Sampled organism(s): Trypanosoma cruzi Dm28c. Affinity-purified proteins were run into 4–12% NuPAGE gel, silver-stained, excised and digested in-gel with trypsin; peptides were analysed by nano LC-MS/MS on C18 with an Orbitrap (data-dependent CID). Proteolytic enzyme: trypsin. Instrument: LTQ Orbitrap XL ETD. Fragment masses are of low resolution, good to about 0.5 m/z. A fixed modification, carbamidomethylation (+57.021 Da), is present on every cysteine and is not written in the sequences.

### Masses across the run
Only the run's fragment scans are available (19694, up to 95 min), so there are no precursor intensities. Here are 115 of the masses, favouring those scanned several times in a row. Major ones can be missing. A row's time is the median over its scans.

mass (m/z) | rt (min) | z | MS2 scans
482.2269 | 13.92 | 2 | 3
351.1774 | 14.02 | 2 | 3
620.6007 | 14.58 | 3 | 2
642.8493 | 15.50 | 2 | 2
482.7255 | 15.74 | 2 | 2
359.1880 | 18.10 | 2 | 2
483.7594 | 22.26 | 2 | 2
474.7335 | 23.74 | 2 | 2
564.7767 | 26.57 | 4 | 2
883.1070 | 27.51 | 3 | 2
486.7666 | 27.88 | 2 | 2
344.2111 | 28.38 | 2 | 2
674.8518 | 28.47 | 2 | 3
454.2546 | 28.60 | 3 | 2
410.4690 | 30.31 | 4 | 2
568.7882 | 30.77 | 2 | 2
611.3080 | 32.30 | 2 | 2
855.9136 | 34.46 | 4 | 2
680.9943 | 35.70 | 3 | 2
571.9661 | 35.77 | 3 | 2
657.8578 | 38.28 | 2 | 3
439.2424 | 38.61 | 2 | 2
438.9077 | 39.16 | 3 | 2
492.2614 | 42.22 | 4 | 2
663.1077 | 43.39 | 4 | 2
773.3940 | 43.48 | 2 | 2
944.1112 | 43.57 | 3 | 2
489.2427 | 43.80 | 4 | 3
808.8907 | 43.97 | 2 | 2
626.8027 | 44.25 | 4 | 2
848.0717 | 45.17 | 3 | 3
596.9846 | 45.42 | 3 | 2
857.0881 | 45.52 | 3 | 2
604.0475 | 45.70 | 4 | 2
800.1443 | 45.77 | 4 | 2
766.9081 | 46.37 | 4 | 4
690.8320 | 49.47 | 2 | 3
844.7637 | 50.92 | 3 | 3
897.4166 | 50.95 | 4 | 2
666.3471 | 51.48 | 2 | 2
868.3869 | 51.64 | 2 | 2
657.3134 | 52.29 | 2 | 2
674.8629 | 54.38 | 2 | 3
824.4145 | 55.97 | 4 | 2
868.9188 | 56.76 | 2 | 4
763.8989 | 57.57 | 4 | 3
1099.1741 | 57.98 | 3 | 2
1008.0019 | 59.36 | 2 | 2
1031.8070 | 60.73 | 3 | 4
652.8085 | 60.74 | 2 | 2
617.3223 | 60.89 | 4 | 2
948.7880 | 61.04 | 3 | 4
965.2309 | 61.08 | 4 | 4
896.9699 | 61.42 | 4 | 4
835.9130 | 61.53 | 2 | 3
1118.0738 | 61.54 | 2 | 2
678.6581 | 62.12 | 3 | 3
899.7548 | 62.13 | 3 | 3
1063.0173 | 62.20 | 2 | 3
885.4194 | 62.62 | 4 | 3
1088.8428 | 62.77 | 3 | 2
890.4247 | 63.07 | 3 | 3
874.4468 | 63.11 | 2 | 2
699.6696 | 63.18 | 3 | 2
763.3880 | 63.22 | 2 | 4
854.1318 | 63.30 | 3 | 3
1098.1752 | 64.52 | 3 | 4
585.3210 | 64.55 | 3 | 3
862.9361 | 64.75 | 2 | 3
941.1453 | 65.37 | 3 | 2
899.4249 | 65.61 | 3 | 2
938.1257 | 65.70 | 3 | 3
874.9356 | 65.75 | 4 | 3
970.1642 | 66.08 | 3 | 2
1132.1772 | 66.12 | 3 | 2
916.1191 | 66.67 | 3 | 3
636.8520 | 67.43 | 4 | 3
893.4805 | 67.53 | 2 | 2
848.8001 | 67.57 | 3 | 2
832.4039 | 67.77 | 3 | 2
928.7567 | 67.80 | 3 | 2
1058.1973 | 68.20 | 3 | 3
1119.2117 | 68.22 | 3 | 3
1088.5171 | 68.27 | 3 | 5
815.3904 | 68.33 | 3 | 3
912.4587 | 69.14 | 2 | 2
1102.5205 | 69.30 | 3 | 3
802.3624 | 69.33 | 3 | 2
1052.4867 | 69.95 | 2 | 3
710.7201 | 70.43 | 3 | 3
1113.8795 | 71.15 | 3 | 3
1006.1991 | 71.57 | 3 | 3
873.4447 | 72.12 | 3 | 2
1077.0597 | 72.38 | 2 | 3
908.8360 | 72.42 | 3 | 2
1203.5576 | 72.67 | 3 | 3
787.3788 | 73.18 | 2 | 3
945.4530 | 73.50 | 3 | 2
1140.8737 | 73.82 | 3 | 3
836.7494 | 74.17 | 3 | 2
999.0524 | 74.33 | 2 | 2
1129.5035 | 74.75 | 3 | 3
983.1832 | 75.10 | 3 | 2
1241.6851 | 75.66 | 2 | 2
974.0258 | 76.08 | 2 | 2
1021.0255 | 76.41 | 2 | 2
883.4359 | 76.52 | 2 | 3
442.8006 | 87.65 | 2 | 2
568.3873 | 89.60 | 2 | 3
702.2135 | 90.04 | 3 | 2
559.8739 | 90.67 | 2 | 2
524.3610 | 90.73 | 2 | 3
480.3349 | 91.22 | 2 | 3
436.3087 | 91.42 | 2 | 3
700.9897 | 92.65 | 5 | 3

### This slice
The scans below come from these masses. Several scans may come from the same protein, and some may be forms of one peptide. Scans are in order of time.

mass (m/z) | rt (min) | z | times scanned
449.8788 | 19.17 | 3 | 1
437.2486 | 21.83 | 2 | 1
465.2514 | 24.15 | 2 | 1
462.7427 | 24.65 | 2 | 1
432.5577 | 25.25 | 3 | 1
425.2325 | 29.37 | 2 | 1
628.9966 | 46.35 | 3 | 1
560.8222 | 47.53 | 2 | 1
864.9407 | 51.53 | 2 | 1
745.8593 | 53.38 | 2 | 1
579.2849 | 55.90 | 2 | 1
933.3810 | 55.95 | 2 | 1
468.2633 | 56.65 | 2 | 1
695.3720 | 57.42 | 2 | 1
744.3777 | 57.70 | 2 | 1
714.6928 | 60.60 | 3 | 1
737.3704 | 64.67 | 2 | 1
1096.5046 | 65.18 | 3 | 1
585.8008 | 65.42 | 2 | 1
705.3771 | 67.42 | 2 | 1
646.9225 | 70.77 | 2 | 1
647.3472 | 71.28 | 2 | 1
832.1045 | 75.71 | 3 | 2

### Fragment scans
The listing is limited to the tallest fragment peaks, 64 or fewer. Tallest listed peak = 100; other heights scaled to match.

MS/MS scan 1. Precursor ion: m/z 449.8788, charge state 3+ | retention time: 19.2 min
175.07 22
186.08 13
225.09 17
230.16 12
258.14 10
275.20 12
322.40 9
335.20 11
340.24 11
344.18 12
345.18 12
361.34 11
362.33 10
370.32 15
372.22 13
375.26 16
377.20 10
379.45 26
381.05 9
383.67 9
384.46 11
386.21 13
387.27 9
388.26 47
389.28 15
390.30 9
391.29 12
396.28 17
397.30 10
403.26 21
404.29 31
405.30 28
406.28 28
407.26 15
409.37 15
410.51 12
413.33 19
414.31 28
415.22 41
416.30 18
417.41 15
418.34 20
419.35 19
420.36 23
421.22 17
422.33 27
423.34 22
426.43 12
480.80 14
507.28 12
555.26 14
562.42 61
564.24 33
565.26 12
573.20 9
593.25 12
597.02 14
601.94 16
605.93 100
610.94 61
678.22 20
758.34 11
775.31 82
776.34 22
Match: HSYGKPNGTCAR
Estimated confidence: 0.99
From: 60S ribosomal protein L10 (ECC02_005312, A0A7J6Y4T4)
Marked peaks: [(175.07, "y_1"), (507.28, "y_4"), (564.24, "y_5"), (678.22, "y_6"), (775.31, "y_7"), (480.80, "y_9++"), (562.42, "y_10++"), (605.93, "y_11++"), (404.29, "y_11+++"), (225.09, "b_2"), (573.20, "b_5"), (555.26, "b_5-H2O"), (388.26, "y_7++ or b_3"), (565.26, "y_5 M+1"), (776.34, "y_7 M+1")]

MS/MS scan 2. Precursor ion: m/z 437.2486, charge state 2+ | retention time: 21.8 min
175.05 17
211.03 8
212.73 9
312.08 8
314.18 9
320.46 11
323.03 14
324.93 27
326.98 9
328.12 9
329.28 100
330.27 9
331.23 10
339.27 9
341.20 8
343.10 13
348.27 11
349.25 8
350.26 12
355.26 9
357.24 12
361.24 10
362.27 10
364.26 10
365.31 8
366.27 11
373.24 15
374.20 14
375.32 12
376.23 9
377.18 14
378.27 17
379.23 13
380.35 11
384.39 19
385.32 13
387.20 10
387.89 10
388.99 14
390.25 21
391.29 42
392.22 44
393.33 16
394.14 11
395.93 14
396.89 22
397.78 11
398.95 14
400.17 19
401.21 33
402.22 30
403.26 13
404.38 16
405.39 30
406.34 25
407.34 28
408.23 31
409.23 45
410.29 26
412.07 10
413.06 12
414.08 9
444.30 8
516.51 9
Match: unassigned

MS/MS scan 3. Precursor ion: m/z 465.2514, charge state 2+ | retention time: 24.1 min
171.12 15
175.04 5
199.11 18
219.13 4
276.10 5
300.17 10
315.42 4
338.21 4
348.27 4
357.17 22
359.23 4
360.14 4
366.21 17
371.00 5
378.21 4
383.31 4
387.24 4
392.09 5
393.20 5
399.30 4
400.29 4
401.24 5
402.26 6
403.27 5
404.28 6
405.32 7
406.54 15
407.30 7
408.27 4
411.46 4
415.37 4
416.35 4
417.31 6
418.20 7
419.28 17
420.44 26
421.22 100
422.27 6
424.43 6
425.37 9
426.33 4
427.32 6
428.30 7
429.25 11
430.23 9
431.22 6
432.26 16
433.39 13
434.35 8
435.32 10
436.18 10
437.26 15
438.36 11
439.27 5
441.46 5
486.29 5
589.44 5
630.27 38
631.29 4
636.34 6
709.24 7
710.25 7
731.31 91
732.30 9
Match: VVTPQEEK
Estimated confidence: 0.95
From: Nucleosome assembly protein-like protein (TCDM_03108, V5BUC1)
Marked peaks: [(276.10, "y_2"), (630.27, "y_5"), (731.31, "y_6"), (366.21, "y_6++"), (199.11, "b_2"), (300.17, "b_3"), (387.24, "y_3-H2O"), (636.34, "b_6-H2O"), (171.12, "a_2"), (631.29, "y_5 M+1"), (732.30, "y_6 M+1")]

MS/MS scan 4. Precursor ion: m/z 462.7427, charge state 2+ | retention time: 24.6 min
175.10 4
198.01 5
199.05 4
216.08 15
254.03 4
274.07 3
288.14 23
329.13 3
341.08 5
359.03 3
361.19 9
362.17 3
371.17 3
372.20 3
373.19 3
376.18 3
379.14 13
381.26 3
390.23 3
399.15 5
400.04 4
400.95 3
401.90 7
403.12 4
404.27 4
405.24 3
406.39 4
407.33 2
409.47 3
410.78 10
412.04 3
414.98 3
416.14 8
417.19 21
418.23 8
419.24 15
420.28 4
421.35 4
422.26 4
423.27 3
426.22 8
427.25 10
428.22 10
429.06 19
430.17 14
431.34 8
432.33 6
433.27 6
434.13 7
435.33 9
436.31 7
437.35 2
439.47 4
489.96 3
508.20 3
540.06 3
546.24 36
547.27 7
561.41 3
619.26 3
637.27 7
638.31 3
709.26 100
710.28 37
Match: SKYEELR
Estimated confidence: 0.99
From: 60S ribosomal protein L10 (ECC02_005312, A0A7J6Y4T4)
Marked peaks: [(175.10, "y_1"), (288.14, "y_2"), (417.19, "y_3"), (546.24, "y_4"), (709.26, "y_5"), (419.24, "y_6++"), (216.08, "b_2"), (379.14, "b_3"), (508.20, "b_4"), (637.27, "b_5"), (399.15, "y_3-H2O"), (198.01, "b_2-H2O"), (361.19, "b_3-H2O"), (619.26, "b_5-H2O"), (547.27, "y_4 M+1"), (638.31, "b_5 M+1"), (710.28, "y_5 M+1")]

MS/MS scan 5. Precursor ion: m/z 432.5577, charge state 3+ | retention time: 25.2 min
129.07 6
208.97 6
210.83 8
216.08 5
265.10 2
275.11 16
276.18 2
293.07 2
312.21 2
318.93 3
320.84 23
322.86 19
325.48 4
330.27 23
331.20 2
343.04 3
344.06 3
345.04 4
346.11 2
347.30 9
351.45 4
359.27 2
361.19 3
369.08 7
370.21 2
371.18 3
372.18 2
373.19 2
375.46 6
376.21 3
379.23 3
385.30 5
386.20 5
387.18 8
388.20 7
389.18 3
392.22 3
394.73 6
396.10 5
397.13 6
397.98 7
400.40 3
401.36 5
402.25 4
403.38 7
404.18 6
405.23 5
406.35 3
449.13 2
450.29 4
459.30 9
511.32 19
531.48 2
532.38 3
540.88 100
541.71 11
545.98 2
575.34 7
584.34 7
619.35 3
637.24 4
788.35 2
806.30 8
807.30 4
Against scan 4, this peptide measures about 371.18 Da heavier. Shared peaks include that scan's b_2, b_3 and b_5. Moved by the same mass: scan 4's y_3 to 788.35 (y_7 here).
Match: SKYEELRDAGK
Estimated confidence: 0.99
From: 60S ribosomal protein L10 (ECC02_005312, A0A7J6Y4T4)
Marked peaks: [(275.11, "y_3"), (330.27, "y_6++"), (788.35, "y_7"), (459.30, "y_8++"), (540.88, "y_9++"), (216.08, "b_2"), (379.23, "b_3"), (637.24, "b_5"), (511.32, "b_8++")]

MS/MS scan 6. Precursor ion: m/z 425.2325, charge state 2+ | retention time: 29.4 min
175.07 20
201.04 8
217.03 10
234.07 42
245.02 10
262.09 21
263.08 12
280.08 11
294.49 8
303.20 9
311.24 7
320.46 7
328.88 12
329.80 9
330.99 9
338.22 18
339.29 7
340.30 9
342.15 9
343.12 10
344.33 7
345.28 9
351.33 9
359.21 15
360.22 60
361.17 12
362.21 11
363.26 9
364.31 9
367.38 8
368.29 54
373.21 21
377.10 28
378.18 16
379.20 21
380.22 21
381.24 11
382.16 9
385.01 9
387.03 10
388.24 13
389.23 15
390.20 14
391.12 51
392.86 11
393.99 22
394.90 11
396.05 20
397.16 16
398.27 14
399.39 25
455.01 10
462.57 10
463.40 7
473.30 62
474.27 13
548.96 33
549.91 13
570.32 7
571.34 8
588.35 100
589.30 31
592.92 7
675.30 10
Match: NFDIGKR
Estimated confidence: 0.99
From: 60S ribosomal protein L10 (ECC02_005312, A0A7J6Y4T4)
Marked peaks: [(175.07, "y_1"), (303.20, "y_2"), (360.22, "y_3"), (473.30, "y_4"), (588.35, "y_5"), (368.29, "y_6++"), (262.09, "b_2"), (377.10, "b_3"), (675.30, "b_6"), (342.15, "y_3-H2O"), (570.32, "y_5-H2O"), (571.34, "y_5-NH3"), (245.02, "b_2-NH3"), (234.07, "a_2"), (359.21, "b_3-H2O or y_6-H2O++"), (361.17, "y_3 M+1"), (474.27, "y_4 M+1"), (589.30, "y_5 M+1")]

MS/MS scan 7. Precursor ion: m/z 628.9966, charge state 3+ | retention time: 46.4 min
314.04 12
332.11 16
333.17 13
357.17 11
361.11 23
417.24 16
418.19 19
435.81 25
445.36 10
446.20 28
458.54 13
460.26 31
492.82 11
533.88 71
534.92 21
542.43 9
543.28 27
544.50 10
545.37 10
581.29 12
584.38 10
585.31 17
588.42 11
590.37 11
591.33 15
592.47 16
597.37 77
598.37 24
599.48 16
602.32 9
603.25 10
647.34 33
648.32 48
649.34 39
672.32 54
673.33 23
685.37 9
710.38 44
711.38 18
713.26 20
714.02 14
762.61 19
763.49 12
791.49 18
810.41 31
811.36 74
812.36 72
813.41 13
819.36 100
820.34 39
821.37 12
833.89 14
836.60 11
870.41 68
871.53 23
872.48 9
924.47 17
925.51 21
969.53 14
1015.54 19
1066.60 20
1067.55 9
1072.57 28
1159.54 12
Match: RATVDEFPVCIHVVSR
Estimated confidence: 0.99
From: 60S ribosomal protein L10 (ECC02_005312, A0A7J6Y4T4)
Marked peaks: [(361.11, "y_3"), (460.26, "y_4"), (597.37, "y_5"), (710.38, "y_6"), (870.41, "y_7"), (435.81, "y_7++"), (969.53, "y_8"), (1066.60, "y_9"), (533.88, "y_9++"), (543.28, "b_5"), (672.32, "b_6"), (819.36, "b_7"), (1015.54, "b_9"), (588.42, "b_10++"), (713.26, "b_12++"), (598.37, "y_5 M+1"), (673.33, "b_6 M+1"), (711.38, "y_6 M+1"), (820.34, "b_7 M+1"), (871.53, "y_7 M+1"), (1067.55, "y_9 M+1")]

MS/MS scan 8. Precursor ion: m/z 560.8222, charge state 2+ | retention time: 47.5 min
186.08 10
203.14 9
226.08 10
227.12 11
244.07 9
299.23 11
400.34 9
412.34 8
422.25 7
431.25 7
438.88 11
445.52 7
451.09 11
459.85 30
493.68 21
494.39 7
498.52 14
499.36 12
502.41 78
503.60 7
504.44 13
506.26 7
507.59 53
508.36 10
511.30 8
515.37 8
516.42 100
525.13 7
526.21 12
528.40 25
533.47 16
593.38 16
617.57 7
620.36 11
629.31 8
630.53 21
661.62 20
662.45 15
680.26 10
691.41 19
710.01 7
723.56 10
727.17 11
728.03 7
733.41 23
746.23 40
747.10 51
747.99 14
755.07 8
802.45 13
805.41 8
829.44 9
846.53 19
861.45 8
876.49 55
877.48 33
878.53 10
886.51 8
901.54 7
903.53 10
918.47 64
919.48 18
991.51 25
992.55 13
Match: GKITQYNLLA
Estimated confidence: 0.99
From: 60S ribosomal protein L10 (ECC02_005312, A0A7J6Y4T4)
Marked peaks: [(203.14, "y_2"), (593.38, "y_5"), (186.08, "b_2"), (299.23, "b_3"), (400.34, "b_4"), (528.40, "b_5"), (691.41, "b_6"), (918.47, "b_8"), (516.42, "b_9++"), (412.34, "y_4-H2O"), (511.30, "b_5-NH3"), (901.54, "b_8-NH3"), (919.48, "b_8 M+1")]

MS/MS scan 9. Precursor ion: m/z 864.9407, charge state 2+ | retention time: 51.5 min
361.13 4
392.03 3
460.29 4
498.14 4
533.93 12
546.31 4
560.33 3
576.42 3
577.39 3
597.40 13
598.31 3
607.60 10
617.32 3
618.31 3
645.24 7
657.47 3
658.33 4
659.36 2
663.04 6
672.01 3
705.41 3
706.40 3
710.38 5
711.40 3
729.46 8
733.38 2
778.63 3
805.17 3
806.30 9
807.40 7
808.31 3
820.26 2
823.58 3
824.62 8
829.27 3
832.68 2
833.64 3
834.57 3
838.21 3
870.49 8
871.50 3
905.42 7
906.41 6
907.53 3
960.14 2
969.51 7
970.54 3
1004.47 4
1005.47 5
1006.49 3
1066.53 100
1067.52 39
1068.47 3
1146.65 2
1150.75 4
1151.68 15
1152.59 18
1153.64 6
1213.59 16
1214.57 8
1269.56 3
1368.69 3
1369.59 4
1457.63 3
Compared with scan 7, this peptide measures about 156.10 Da lighter. Recurring here: scan 7's y_3, y_4, y_5, y_6, y_7, y_8, y_9 and y_9++.
Match: ATVDEFPVCIHVVSR
Estimated confidence: 0.99
From: 60S ribosomal protein L10 (ECC02_005312, A0A7J6Y4T4)
Marked peaks: [(361.13, "y_3"), (460.29, "y_4"), (597.40, "y_5"), (710.38, "y_6"), (870.49, "y_7"), (969.51, "y_8"), (1066.53, "y_9"), (533.93, "y_9++"), (1213.59, "y_10"), (607.60, "y_10++"), (1457.63, "y_12"), (729.46, "y_12++"), (1269.56, "b_11"), (1368.69, "b_12"), (498.14, "b_5-H2O"), (645.24, "b_6-H2O"), (598.31, "y_5 M+1"), (711.40, "y_6 M+1"), (871.50, "y_7 M+1"), (970.54, "y_8 M+1"), (1067.52, "y_9 M+1"), (1214.57, "y_10 M+1")]

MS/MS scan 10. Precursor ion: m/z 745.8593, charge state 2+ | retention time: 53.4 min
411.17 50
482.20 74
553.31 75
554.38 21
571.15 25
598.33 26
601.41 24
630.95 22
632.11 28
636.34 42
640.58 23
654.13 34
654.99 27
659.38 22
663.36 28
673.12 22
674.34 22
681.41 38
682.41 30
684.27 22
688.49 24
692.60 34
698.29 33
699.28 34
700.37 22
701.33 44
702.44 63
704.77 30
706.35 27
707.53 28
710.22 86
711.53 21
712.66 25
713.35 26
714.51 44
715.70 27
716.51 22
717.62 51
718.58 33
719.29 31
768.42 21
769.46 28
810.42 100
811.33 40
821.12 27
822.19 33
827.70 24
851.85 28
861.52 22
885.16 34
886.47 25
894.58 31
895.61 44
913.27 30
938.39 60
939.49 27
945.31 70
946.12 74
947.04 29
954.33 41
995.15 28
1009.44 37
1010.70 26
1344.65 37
Match: [Gln->pyro-Glu]-QALDAAQSSQDFVK
Estimated confidence: 0.99
From: 2-oxoglutarate dehydrogenase subunit (TCDM_07647, V5BIL1)
Marked peaks: [(636.34, "y_5"), (810.42, "y_7"), (938.39, "y_8"), (1009.44, "y_9"), (598.33, "y_11++"), (411.17, "b_4"), (482.20, "b_5"), (553.31, "b_6"), (681.41, "b_7"), (768.42, "b_8"), (1344.65, "b_13"), (706.35, "y_6-NH3"), (663.36, "b_7-H2O"), (554.38, "b_6 M+1"), (811.33, "y_7 M+1"), (939.49, "y_8 M+1")]

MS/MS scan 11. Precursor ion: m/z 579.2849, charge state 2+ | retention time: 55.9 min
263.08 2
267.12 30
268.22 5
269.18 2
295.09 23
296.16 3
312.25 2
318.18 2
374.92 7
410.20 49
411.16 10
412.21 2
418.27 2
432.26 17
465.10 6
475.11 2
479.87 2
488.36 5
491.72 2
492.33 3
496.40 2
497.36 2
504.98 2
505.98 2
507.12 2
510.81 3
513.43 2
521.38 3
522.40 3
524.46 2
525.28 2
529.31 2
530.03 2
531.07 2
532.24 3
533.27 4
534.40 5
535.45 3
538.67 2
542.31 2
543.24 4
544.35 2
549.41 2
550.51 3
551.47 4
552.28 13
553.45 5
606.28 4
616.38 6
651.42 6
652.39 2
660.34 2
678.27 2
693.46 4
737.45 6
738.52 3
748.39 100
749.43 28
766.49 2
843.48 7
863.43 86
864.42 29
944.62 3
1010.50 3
Match: FFDPVSFGGGK
Estimated confidence: 0.99
From: Nucleosome assembly protein-like protein (TCDM_03108, V5BUC1)
Marked peaks: [(318.18, "y_4"), (552.28, "y_6"), (651.42, "y_7"), (748.39, "y_8"), (863.43, "y_9"), (432.26, "y_9++"), (1010.50, "y_10"), (295.09, "b_2"), (410.20, "b_3"), (606.28, "b_5"), (693.46, "b_6"), (267.12, "a_2"), (411.16, "b_3 M+1"), (553.45, "y_6 M+1"), (652.39, "y_7 M+1"), (749.43, "y_8 M+1"), (864.42, "y_9 M+1")]

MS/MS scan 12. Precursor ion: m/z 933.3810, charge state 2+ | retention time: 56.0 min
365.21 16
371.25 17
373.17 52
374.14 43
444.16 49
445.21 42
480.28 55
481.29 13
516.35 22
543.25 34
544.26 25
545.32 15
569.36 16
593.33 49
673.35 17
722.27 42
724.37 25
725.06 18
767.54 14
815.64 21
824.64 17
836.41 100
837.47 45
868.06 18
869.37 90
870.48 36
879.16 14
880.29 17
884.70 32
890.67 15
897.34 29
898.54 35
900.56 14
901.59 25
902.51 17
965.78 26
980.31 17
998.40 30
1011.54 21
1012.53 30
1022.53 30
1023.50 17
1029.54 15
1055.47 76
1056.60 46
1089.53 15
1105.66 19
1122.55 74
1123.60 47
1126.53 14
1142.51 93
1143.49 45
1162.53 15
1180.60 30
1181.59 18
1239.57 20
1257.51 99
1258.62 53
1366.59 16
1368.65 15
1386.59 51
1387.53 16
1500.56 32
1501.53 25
Match: MSFNEDSGEFEIDSMK
Estimated confidence: 0.99
From: Nucleosome assembly protein-like protein (TCDM_03108, V5BUC1)
Marked peaks: [(365.21, "y_3"), (593.33, "y_5"), (722.27, "y_6"), (869.37, "y_7"), (998.40, "y_8"), (1055.47, "y_9"), (1142.51, "y_10"), (1257.51, "y_11"), (1386.59, "y_12"), (1500.56, "y_13"), (824.64, "y_14++"), (868.06, "y_15++"), (724.37, "b_6"), (1239.57, "y_11-H2O"), (980.31, "b_9-NH3"), (480.28, "y_4 or b_4"), (1368.65, "y_12-H2O or b_12-H2O"), (870.48, "y_7 M+1"), (1056.60, "y_9 M+1"), (1143.49, "y_10 M+1"), (1258.62, "y_11 M+1"), (1387.53, "y_12 M+1")]

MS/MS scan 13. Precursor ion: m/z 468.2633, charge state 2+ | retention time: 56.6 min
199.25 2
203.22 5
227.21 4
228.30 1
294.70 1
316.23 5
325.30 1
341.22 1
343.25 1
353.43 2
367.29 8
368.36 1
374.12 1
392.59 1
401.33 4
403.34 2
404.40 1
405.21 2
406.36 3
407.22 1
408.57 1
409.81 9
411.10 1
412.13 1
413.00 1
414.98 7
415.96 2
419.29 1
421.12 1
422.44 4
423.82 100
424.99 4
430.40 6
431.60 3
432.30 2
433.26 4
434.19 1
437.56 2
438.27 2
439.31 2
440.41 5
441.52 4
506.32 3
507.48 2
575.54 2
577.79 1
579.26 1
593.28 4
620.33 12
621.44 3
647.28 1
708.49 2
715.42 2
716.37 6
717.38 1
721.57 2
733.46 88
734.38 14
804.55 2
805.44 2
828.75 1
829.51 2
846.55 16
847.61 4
Against scan 8, this peptide measures about 185.12 Da lighter. Recurring here: that scan's y_2. Moved by the same mass: scan 8's b_6 to 506.32 (b_4 here), b_8 to 733.46 (b_6 here).
Match: ITQYNLLA
Estimated confidence: 0.99
From: 60S ribosomal protein L10 (ECC02_005312, A0A7J6Y4T4)
Marked peaks: [(203.22, "y_2"), (316.23, "y_3"), (430.40, "y_4"), (506.32, "b_4"), (620.33, "b_5"), (733.46, "b_6"), (846.55, "b_7"), (805.44, "y_7-NH3"), (716.37, "b_6-NH3"), (621.44, "b_5 M+1"), (717.38, "b_6-NH3 M+1"), (734.38, "b_6 M+1"), (847.61, "b_7 M+1")]

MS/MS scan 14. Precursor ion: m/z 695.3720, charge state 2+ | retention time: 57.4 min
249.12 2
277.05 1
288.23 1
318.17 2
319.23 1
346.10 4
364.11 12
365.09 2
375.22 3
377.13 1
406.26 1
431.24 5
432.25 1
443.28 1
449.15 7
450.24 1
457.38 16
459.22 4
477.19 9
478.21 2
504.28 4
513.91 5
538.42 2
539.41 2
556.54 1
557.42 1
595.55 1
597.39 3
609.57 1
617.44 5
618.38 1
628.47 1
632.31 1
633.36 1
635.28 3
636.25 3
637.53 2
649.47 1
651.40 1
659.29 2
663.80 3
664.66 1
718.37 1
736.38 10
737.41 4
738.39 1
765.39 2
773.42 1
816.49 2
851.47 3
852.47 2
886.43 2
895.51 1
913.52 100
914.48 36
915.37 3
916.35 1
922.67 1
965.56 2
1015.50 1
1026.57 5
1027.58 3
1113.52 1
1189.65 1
Match: EAYIPQALESLR
Estimated confidence: 0.99
From: 60S ribosomal protein L10 (ECC02_005312, A0A7J6Y4T4)
Marked peaks: [(375.22, "y_3"), (504.28, "y_4"), (617.44, "y_5"), (913.52, "y_8"), (457.38, "y_8++"), (1026.57, "y_9"), (513.91, "y_9++"), (364.11, "b_3"), (477.19, "b_4"), (346.10, "b_3-H2O"), (459.22, "b_4-H2O"), (449.15, "a_4"), (365.09, "b_3 M+1"), (478.21, "b_4 M+1"), (618.38, "y_5 M+1"), (914.48, "y_8 M+1"), (1027.58, "y_9 M+1")]

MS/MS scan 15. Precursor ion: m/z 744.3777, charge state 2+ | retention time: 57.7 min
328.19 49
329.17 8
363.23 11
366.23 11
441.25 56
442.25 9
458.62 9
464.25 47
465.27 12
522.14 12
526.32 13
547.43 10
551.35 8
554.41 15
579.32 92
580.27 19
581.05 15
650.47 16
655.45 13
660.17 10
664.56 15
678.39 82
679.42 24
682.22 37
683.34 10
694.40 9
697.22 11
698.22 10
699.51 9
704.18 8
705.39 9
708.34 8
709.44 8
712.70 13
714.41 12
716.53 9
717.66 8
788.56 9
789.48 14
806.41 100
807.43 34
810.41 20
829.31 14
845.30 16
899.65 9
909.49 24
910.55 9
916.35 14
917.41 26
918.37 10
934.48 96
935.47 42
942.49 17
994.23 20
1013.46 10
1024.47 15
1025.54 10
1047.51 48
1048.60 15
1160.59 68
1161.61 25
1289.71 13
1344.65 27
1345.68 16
Match: unknown

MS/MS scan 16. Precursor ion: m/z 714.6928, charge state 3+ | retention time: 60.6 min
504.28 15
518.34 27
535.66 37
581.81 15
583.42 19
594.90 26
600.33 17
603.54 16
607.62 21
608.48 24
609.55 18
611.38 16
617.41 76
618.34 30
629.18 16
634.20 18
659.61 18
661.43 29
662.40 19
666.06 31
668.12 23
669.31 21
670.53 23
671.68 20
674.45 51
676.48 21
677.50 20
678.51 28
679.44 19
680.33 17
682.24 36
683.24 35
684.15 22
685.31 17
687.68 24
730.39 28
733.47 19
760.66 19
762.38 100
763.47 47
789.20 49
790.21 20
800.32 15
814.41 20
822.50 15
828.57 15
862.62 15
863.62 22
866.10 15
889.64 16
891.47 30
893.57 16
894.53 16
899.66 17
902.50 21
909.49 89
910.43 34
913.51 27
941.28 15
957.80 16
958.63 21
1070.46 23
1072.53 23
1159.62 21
Match: LNFHFAPNEYFTNTVLSK
Estimated confidence: 0.90
From: Nucleosome assembly protein-like protein (TCDM_03108, V5BUC1)
Marked peaks: [(661.43, "y_6"), (762.38, "y_7"), (909.49, "y_8"), (1072.53, "y_9"), (730.39, "b_6"), (1070.46, "b_9"), (535.66, "b_9++"), (617.41, "b_10++"), (891.47, "y_8-H2O"), (763.47, "y_7 M+1"), (910.43, "y_8 M+1")]

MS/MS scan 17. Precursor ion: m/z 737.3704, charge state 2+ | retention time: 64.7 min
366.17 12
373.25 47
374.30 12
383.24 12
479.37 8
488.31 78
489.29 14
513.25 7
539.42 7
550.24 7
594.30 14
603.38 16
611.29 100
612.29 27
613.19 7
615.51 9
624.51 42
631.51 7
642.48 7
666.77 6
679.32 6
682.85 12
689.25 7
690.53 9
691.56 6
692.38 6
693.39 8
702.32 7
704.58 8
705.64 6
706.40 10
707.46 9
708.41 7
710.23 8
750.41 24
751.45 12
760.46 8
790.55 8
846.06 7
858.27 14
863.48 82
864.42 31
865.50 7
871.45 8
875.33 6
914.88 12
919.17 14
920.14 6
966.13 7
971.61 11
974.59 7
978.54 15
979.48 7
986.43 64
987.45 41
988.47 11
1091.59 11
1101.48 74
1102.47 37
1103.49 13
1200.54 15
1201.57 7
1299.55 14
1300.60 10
Match: [Gln->pyro-Glu]-QDRLDIFDDVVR
Estimated confidence: 0.99
From: 2-oxoglutarate dehydrogenase subunit (TCDM_07647, V5BIL1)
Marked peaks: [(373.25, "y_3"), (488.31, "y_4"), (603.38, "y_5"), (750.41, "y_6"), (863.48, "y_7"), (978.54, "y_8"), (1091.59, "y_9"), (624.51, "y_10++"), (383.24, "b_3"), (611.29, "b_5"), (871.45, "b_7"), (986.43, "b_8"), (1101.48, "b_9"), (1200.54, "b_10"), (1299.55, "b_11"), (615.51, "y_10-H2O++"), (366.17, "b_3-NH3"), (479.37, "b_4-NH3"), (594.30, "b_5-NH3"), (706.40, "b_6-H2O"), (374.30, "y_3 M+1"), (489.29, "y_4 M+1"), (612.29, "b_5 M+1"), (751.45, "y_6 M+1"), (864.42, "y_7 M+1"), (979.48, "y_8 M+1"), (987.45, "b_8 M+1"), (1102.47, "b_9 M+1"), (1201.57, "b_10 M+1"), (1300.60, "b_11 M+1")]

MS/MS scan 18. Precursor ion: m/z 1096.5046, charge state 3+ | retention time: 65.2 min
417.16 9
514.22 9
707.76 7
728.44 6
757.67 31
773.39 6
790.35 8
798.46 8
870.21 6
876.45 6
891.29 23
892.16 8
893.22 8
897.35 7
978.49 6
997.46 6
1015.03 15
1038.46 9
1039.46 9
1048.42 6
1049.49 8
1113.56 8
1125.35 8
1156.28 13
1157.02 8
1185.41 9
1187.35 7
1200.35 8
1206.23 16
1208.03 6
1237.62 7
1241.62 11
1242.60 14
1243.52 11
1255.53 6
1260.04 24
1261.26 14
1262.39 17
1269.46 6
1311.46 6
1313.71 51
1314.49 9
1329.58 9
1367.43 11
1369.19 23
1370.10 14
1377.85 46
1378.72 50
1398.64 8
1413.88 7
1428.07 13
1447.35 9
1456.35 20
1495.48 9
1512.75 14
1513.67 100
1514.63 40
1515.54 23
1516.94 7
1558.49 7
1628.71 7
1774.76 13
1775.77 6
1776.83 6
Match: YVDGVESQVFHPSTLDPSSFGFTEEDLER
Estimated confidence: 0.99
From: 2-oxoglutarate dehydrogenase subunit (TCDM_07647, V5BIL1)
Marked peaks: [(417.16, "y_3"), (790.35, "y_6"), (891.29, "y_7"), (1038.46, "y_8"), (1242.60, "y_10"), (1329.58, "y_11"), (1513.67, "y_13"), (757.67, "y_13++"), (1628.71, "y_14"), (1156.28, "y_20++"), (1269.46, "y_22++"), (1377.85, "y_24++"), (1774.76, "b_16"), (1125.35, "b_21++"), (1378.72, "b_25++"), (514.22, "y_4-H2O"), (773.39, "y_6-NH3"), (1311.46, "y_11-H2O"), (1398.64, "y_12-H2O"), (1495.48, "y_13-H2O"), (892.16, "y_7 M+1"), (1514.63, "y_13 M+1"), (1775.77, "b_16 M+1")]

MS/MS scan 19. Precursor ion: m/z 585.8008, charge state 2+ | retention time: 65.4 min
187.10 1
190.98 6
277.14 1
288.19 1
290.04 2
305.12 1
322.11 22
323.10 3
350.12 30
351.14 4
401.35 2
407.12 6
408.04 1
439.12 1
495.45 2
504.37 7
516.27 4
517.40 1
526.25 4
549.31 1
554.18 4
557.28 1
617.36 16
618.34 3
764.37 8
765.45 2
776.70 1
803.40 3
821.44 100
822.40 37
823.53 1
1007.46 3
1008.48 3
Match: YWGFTDILR
Estimated confidence: 0.99
From: 60S ribosomal protein L10 (ECC02_005312, A0A7J6Y4T4)
Marked peaks: [(288.19, "y_2"), (401.35, "y_3"), (516.27, "y_4"), (617.36, "y_5"), (764.37, "y_6"), (821.44, "y_7"), (1007.46, "y_8"), (504.37, "y_8++"), (350.12, "b_2"), (407.12, "b_3"), (554.18, "b_4"), (803.40, "y_7-H2O"), (322.11, "a_2"), (526.25, "a_4"), (351.14, "b_2 M+1"), (408.04, "b_3 M+1"), (517.40, "y_4 M+1"), (618.34, "y_5 M+1"), (765.45, "y_6 M+1"), (822.40, "y_7 M+1")]

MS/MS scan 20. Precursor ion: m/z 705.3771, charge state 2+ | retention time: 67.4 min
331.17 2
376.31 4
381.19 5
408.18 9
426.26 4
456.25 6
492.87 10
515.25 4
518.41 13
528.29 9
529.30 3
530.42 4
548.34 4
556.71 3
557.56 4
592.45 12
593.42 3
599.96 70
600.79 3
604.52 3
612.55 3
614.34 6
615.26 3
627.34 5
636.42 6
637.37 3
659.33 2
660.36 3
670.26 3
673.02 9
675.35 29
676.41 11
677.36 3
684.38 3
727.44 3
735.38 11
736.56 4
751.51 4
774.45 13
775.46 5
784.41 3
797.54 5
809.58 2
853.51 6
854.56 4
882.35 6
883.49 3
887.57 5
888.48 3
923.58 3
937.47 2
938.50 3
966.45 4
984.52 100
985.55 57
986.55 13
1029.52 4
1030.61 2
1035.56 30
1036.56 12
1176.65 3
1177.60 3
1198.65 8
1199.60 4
Match: [Gln->pyro-Glu]-QDAKPLVFFFSK
Estimated confidence: 0.99
From: 2-oxoglutarate dehydrogenase subunit (TCDM_07647, V5BIL1)
Marked peaks: [(381.19, "y_3"), (528.29, "y_4"), (675.35, "y_5"), (774.45, "y_6"), (887.57, "y_7"), (984.52, "y_8"), (492.87, "y_8++"), (592.45, "y_10++"), (426.26, "b_4"), (636.42, "b_6"), (735.38, "b_7"), (1029.52, "b_9"), (1176.65, "b_10"), (966.45, "y_8-H2O"), (408.18, "b_4-H2O"), (529.30, "y_4 M+1"), (637.37, "b_6 M+1"), (676.41, "y_5 M+1"), (736.56, "b_7 M+1"), (775.46, "y_6 M+1"), (888.48, "y_7 M+1"), (985.55, "y_8 M+1"), (1030.61, "b_9 M+1"), (1177.60, "b_10 M+1")]

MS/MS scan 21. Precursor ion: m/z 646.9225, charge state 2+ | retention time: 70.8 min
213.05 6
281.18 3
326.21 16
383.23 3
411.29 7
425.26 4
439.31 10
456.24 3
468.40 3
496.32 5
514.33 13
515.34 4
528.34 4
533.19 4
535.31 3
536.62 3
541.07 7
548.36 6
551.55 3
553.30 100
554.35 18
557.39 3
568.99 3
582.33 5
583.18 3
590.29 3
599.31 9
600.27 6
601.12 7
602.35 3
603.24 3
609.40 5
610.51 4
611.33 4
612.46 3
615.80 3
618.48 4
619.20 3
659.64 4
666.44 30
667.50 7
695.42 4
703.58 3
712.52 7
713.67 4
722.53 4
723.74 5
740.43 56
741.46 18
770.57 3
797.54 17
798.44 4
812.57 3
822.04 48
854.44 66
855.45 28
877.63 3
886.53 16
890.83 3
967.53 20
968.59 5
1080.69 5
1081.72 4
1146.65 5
Match: VLLIGMLPPIVK
Estimated confidence: 0.99
From: Dynein axonemal light chain 1 (ECC02_003500, A0A7J6Y9Q2)
Marked peaks: [(456.24, "y_4"), (553.30, "y_5"), (666.44, "y_6"), (797.54, "y_7"), (854.44, "y_8"), (967.53, "y_9"), (1080.69, "y_10"), (213.05, "b_2"), (326.21, "b_3"), (439.31, "b_4"), (496.32, "b_5"), (740.43, "b_7"), (1146.65, "b_11"), (535.31, "y_5-H2O"), (609.40, "b_6-H2O"), (722.53, "b_7-H2O"), (411.29, "a_4"), (468.40, "a_5"), (599.31, "a_6"), (554.35, "y_5 M+1"), (667.50, "y_6 M+1"), (741.46, "b_7 M+1"), (798.44, "y_7 M+1"), (855.45, "y_8 M+1"), (968.59, "y_9 M+1"), (1081.72, "y_10 M+1")]

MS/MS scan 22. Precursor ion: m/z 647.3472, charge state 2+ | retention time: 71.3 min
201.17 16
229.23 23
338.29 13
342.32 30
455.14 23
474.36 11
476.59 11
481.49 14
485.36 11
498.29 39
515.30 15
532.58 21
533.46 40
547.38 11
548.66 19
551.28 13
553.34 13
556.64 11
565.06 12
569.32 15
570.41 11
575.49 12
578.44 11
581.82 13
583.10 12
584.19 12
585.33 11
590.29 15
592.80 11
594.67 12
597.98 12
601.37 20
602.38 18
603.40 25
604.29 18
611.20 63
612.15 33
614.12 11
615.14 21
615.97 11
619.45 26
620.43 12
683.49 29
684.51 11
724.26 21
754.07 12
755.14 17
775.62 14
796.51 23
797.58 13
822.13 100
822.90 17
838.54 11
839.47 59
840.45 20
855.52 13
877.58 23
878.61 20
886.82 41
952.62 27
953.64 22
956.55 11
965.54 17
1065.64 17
Match: DIIIDLICYR
Estimated confidence: 0.99
From: 2-oxoglutarate dehydrogenase subunit (TCDM_07647, V5BIL1)
Marked peaks: [(338.29, "y_2"), (498.29, "y_3"), (611.20, "y_4"), (839.47, "y_6"), (952.62, "y_7"), (1065.64, "y_8"), (533.46, "y_8++"), (229.23, "b_2"), (342.32, "b_3"), (683.49, "b_6"), (796.51, "b_7"), (956.55, "b_8"), (201.17, "a_2"), (612.15, "y_4 M+1"), (684.51, "b_6 M+1"), (797.58, "b_7 M+1"), (840.45, "y_6 M+1")]

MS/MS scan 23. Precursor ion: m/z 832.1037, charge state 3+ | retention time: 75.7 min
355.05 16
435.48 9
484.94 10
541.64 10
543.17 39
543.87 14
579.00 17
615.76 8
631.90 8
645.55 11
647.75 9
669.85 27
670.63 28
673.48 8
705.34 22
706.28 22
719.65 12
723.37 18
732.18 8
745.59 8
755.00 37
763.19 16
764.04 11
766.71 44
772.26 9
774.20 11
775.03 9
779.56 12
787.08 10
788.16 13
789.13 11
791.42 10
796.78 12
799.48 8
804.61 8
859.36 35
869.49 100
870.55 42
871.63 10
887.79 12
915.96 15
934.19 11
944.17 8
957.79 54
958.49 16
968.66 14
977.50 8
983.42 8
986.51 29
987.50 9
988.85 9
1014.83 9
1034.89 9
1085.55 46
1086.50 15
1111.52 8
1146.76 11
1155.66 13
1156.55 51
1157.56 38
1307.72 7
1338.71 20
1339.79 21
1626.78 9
Match: [Gln->pyro-Glu]-QYERDPTLVAPSWVPVLENLGK
Estimated confidence: 0.90
From: 2-oxoglutarate dehydrogenase subunit (TCDM_07647, V5BIL1)
Marked peaks: [(673.48, "y_6"), (869.49, "y_8"), (435.48, "y_8++"), (968.66, "y_9"), (1338.71, "y_12"), (669.85, "y_12++"), (705.34, "y_13++"), (755.00, "y_14++"), (772.26, "b_6"), (986.51, "b_8"), (1085.55, "b_9"), (1156.55, "b_10"), (579.00, "b_10++"), (804.61, "b_14-H2O++"), (958.49, "a_8"), (484.94, "y_9++ or b_8-H2O++"), (543.17, "b_9++ or b_4-NH3"), (870.55, "y_8 M+1"), (987.50, "b_8 M+1"), (1086.50, "b_9 M+1"), (1157.56, "b_10 M+1")]

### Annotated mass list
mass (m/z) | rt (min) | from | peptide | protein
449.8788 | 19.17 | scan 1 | HSYGKPNGTCAR | 60S ribosomal protein L10 (A0A7J6Y4T4)
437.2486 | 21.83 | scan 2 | unlabelled | -
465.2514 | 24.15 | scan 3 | VVTPQEEK | Nucleosome assembly protein-like protein (V5BUC1)
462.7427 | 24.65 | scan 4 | SKYEELR | 60S ribosomal protein L10 (A0A7J6Y4T4)
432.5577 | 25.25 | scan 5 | SKYEELRDAGK | 60S ribosomal protein L10 (A0A7J6Y4T4)
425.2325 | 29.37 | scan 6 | NFDIGKR | 60S ribosomal protein L10 (A0A7J6Y4T4)
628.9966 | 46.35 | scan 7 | RATVDEFPVCIHVVSR | 60S ribosomal protein L10 (A0A7J6Y4T4)
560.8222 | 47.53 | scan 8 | GKITQYNLLA | 60S ribosomal protein L10 (A0A7J6Y4T4)
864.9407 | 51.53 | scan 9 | ATVDEFPVCIHVVSR | 60S ribosomal protein L10 (A0A7J6Y4T4)
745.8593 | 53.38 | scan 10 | [Gln->pyro-Glu]-QALDAAQSSQDFVK | 2-oxoglutarate dehydrogenase subunit (V5BIL1)
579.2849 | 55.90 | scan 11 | FFDPVSFGGGK | Nucleosome assembly protein-like protein (V5BUC1)
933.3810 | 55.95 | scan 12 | MSFNEDSGEFEIDSMK | Nucleosome assembly protein-like protein (V5BUC1)
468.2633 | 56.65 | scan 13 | ITQYNLLA | 60S ribosomal protein L10 (A0A7J6Y4T4)
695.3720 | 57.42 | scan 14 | EAYIPQALESLR | 60S ribosomal protein L10 (A0A7J6Y4T4)
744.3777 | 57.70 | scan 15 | unlabelled | -
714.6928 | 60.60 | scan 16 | LNFHFAPNEYFTNTVLSK | Nucleosome assembly protein-like protein (V5BUC1)
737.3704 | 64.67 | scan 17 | [Gln->pyro-Glu]-QDRLDIFDDVVR | 2-oxoglutarate dehydrogenase subunit (V5BIL1)
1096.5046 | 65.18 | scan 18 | YVDGVESQVFHPSTLDPSSFGFTEEDLER | 2-oxoglutarate dehydrogenase subunit (V5BIL1)
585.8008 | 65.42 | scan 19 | YWGFTDILR | 60S ribosomal protein L10 (A0A7J6Y4T4)
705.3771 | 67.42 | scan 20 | [Gln->pyro-Glu]-QDAKPLVFFFSK | 2-oxoglutarate dehydrogenase subunit (V5BIL1)
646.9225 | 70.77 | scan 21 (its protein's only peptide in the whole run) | VLLIGMLPPIVK | Dynein axonemal light chain 1 (A0A7J6Y9Q2) (rests on one peptide)
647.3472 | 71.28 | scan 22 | DIIIDLICYR | 2-oxoglutarate dehydrogenase subunit (V5BIL1)
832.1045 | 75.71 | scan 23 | [Gln->pyro-Glu]-QYERDPTLVAPSWVPVLENLGK | 2-oxoglutarate dehydrogenase subunit (V5BIL1)

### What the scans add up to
- Scans 1, 4, 5, 6, 7, 8, 9, 13, 14 and 19: 10 peptides of 60S ribosomal protein L10 (ECC02_005312, A0A7J6Y4T4). These scans cover residues 75-97, 159-170, 184-195, 212-231 and 246-255 of its 255 residues.
- Scans 3, 11, 12 and 16: 4 peptides of Nucleosome assembly protein-like protein (TCDM_03108, V5BUC1). These scans cover residues 10-20, 152-159, 220-237 and 241-256 of its 451 residues.
- Scans 10, 17, 18, 20, 22 and 23: 6 peptides of 2-oxoglutarate dehydrogenase subunit (TCDM_07647, V5BIL1). These scans cover residues 52-73, 126-154, 222-233, 473-482, 541-554 and 830-841 of its 1007 residues.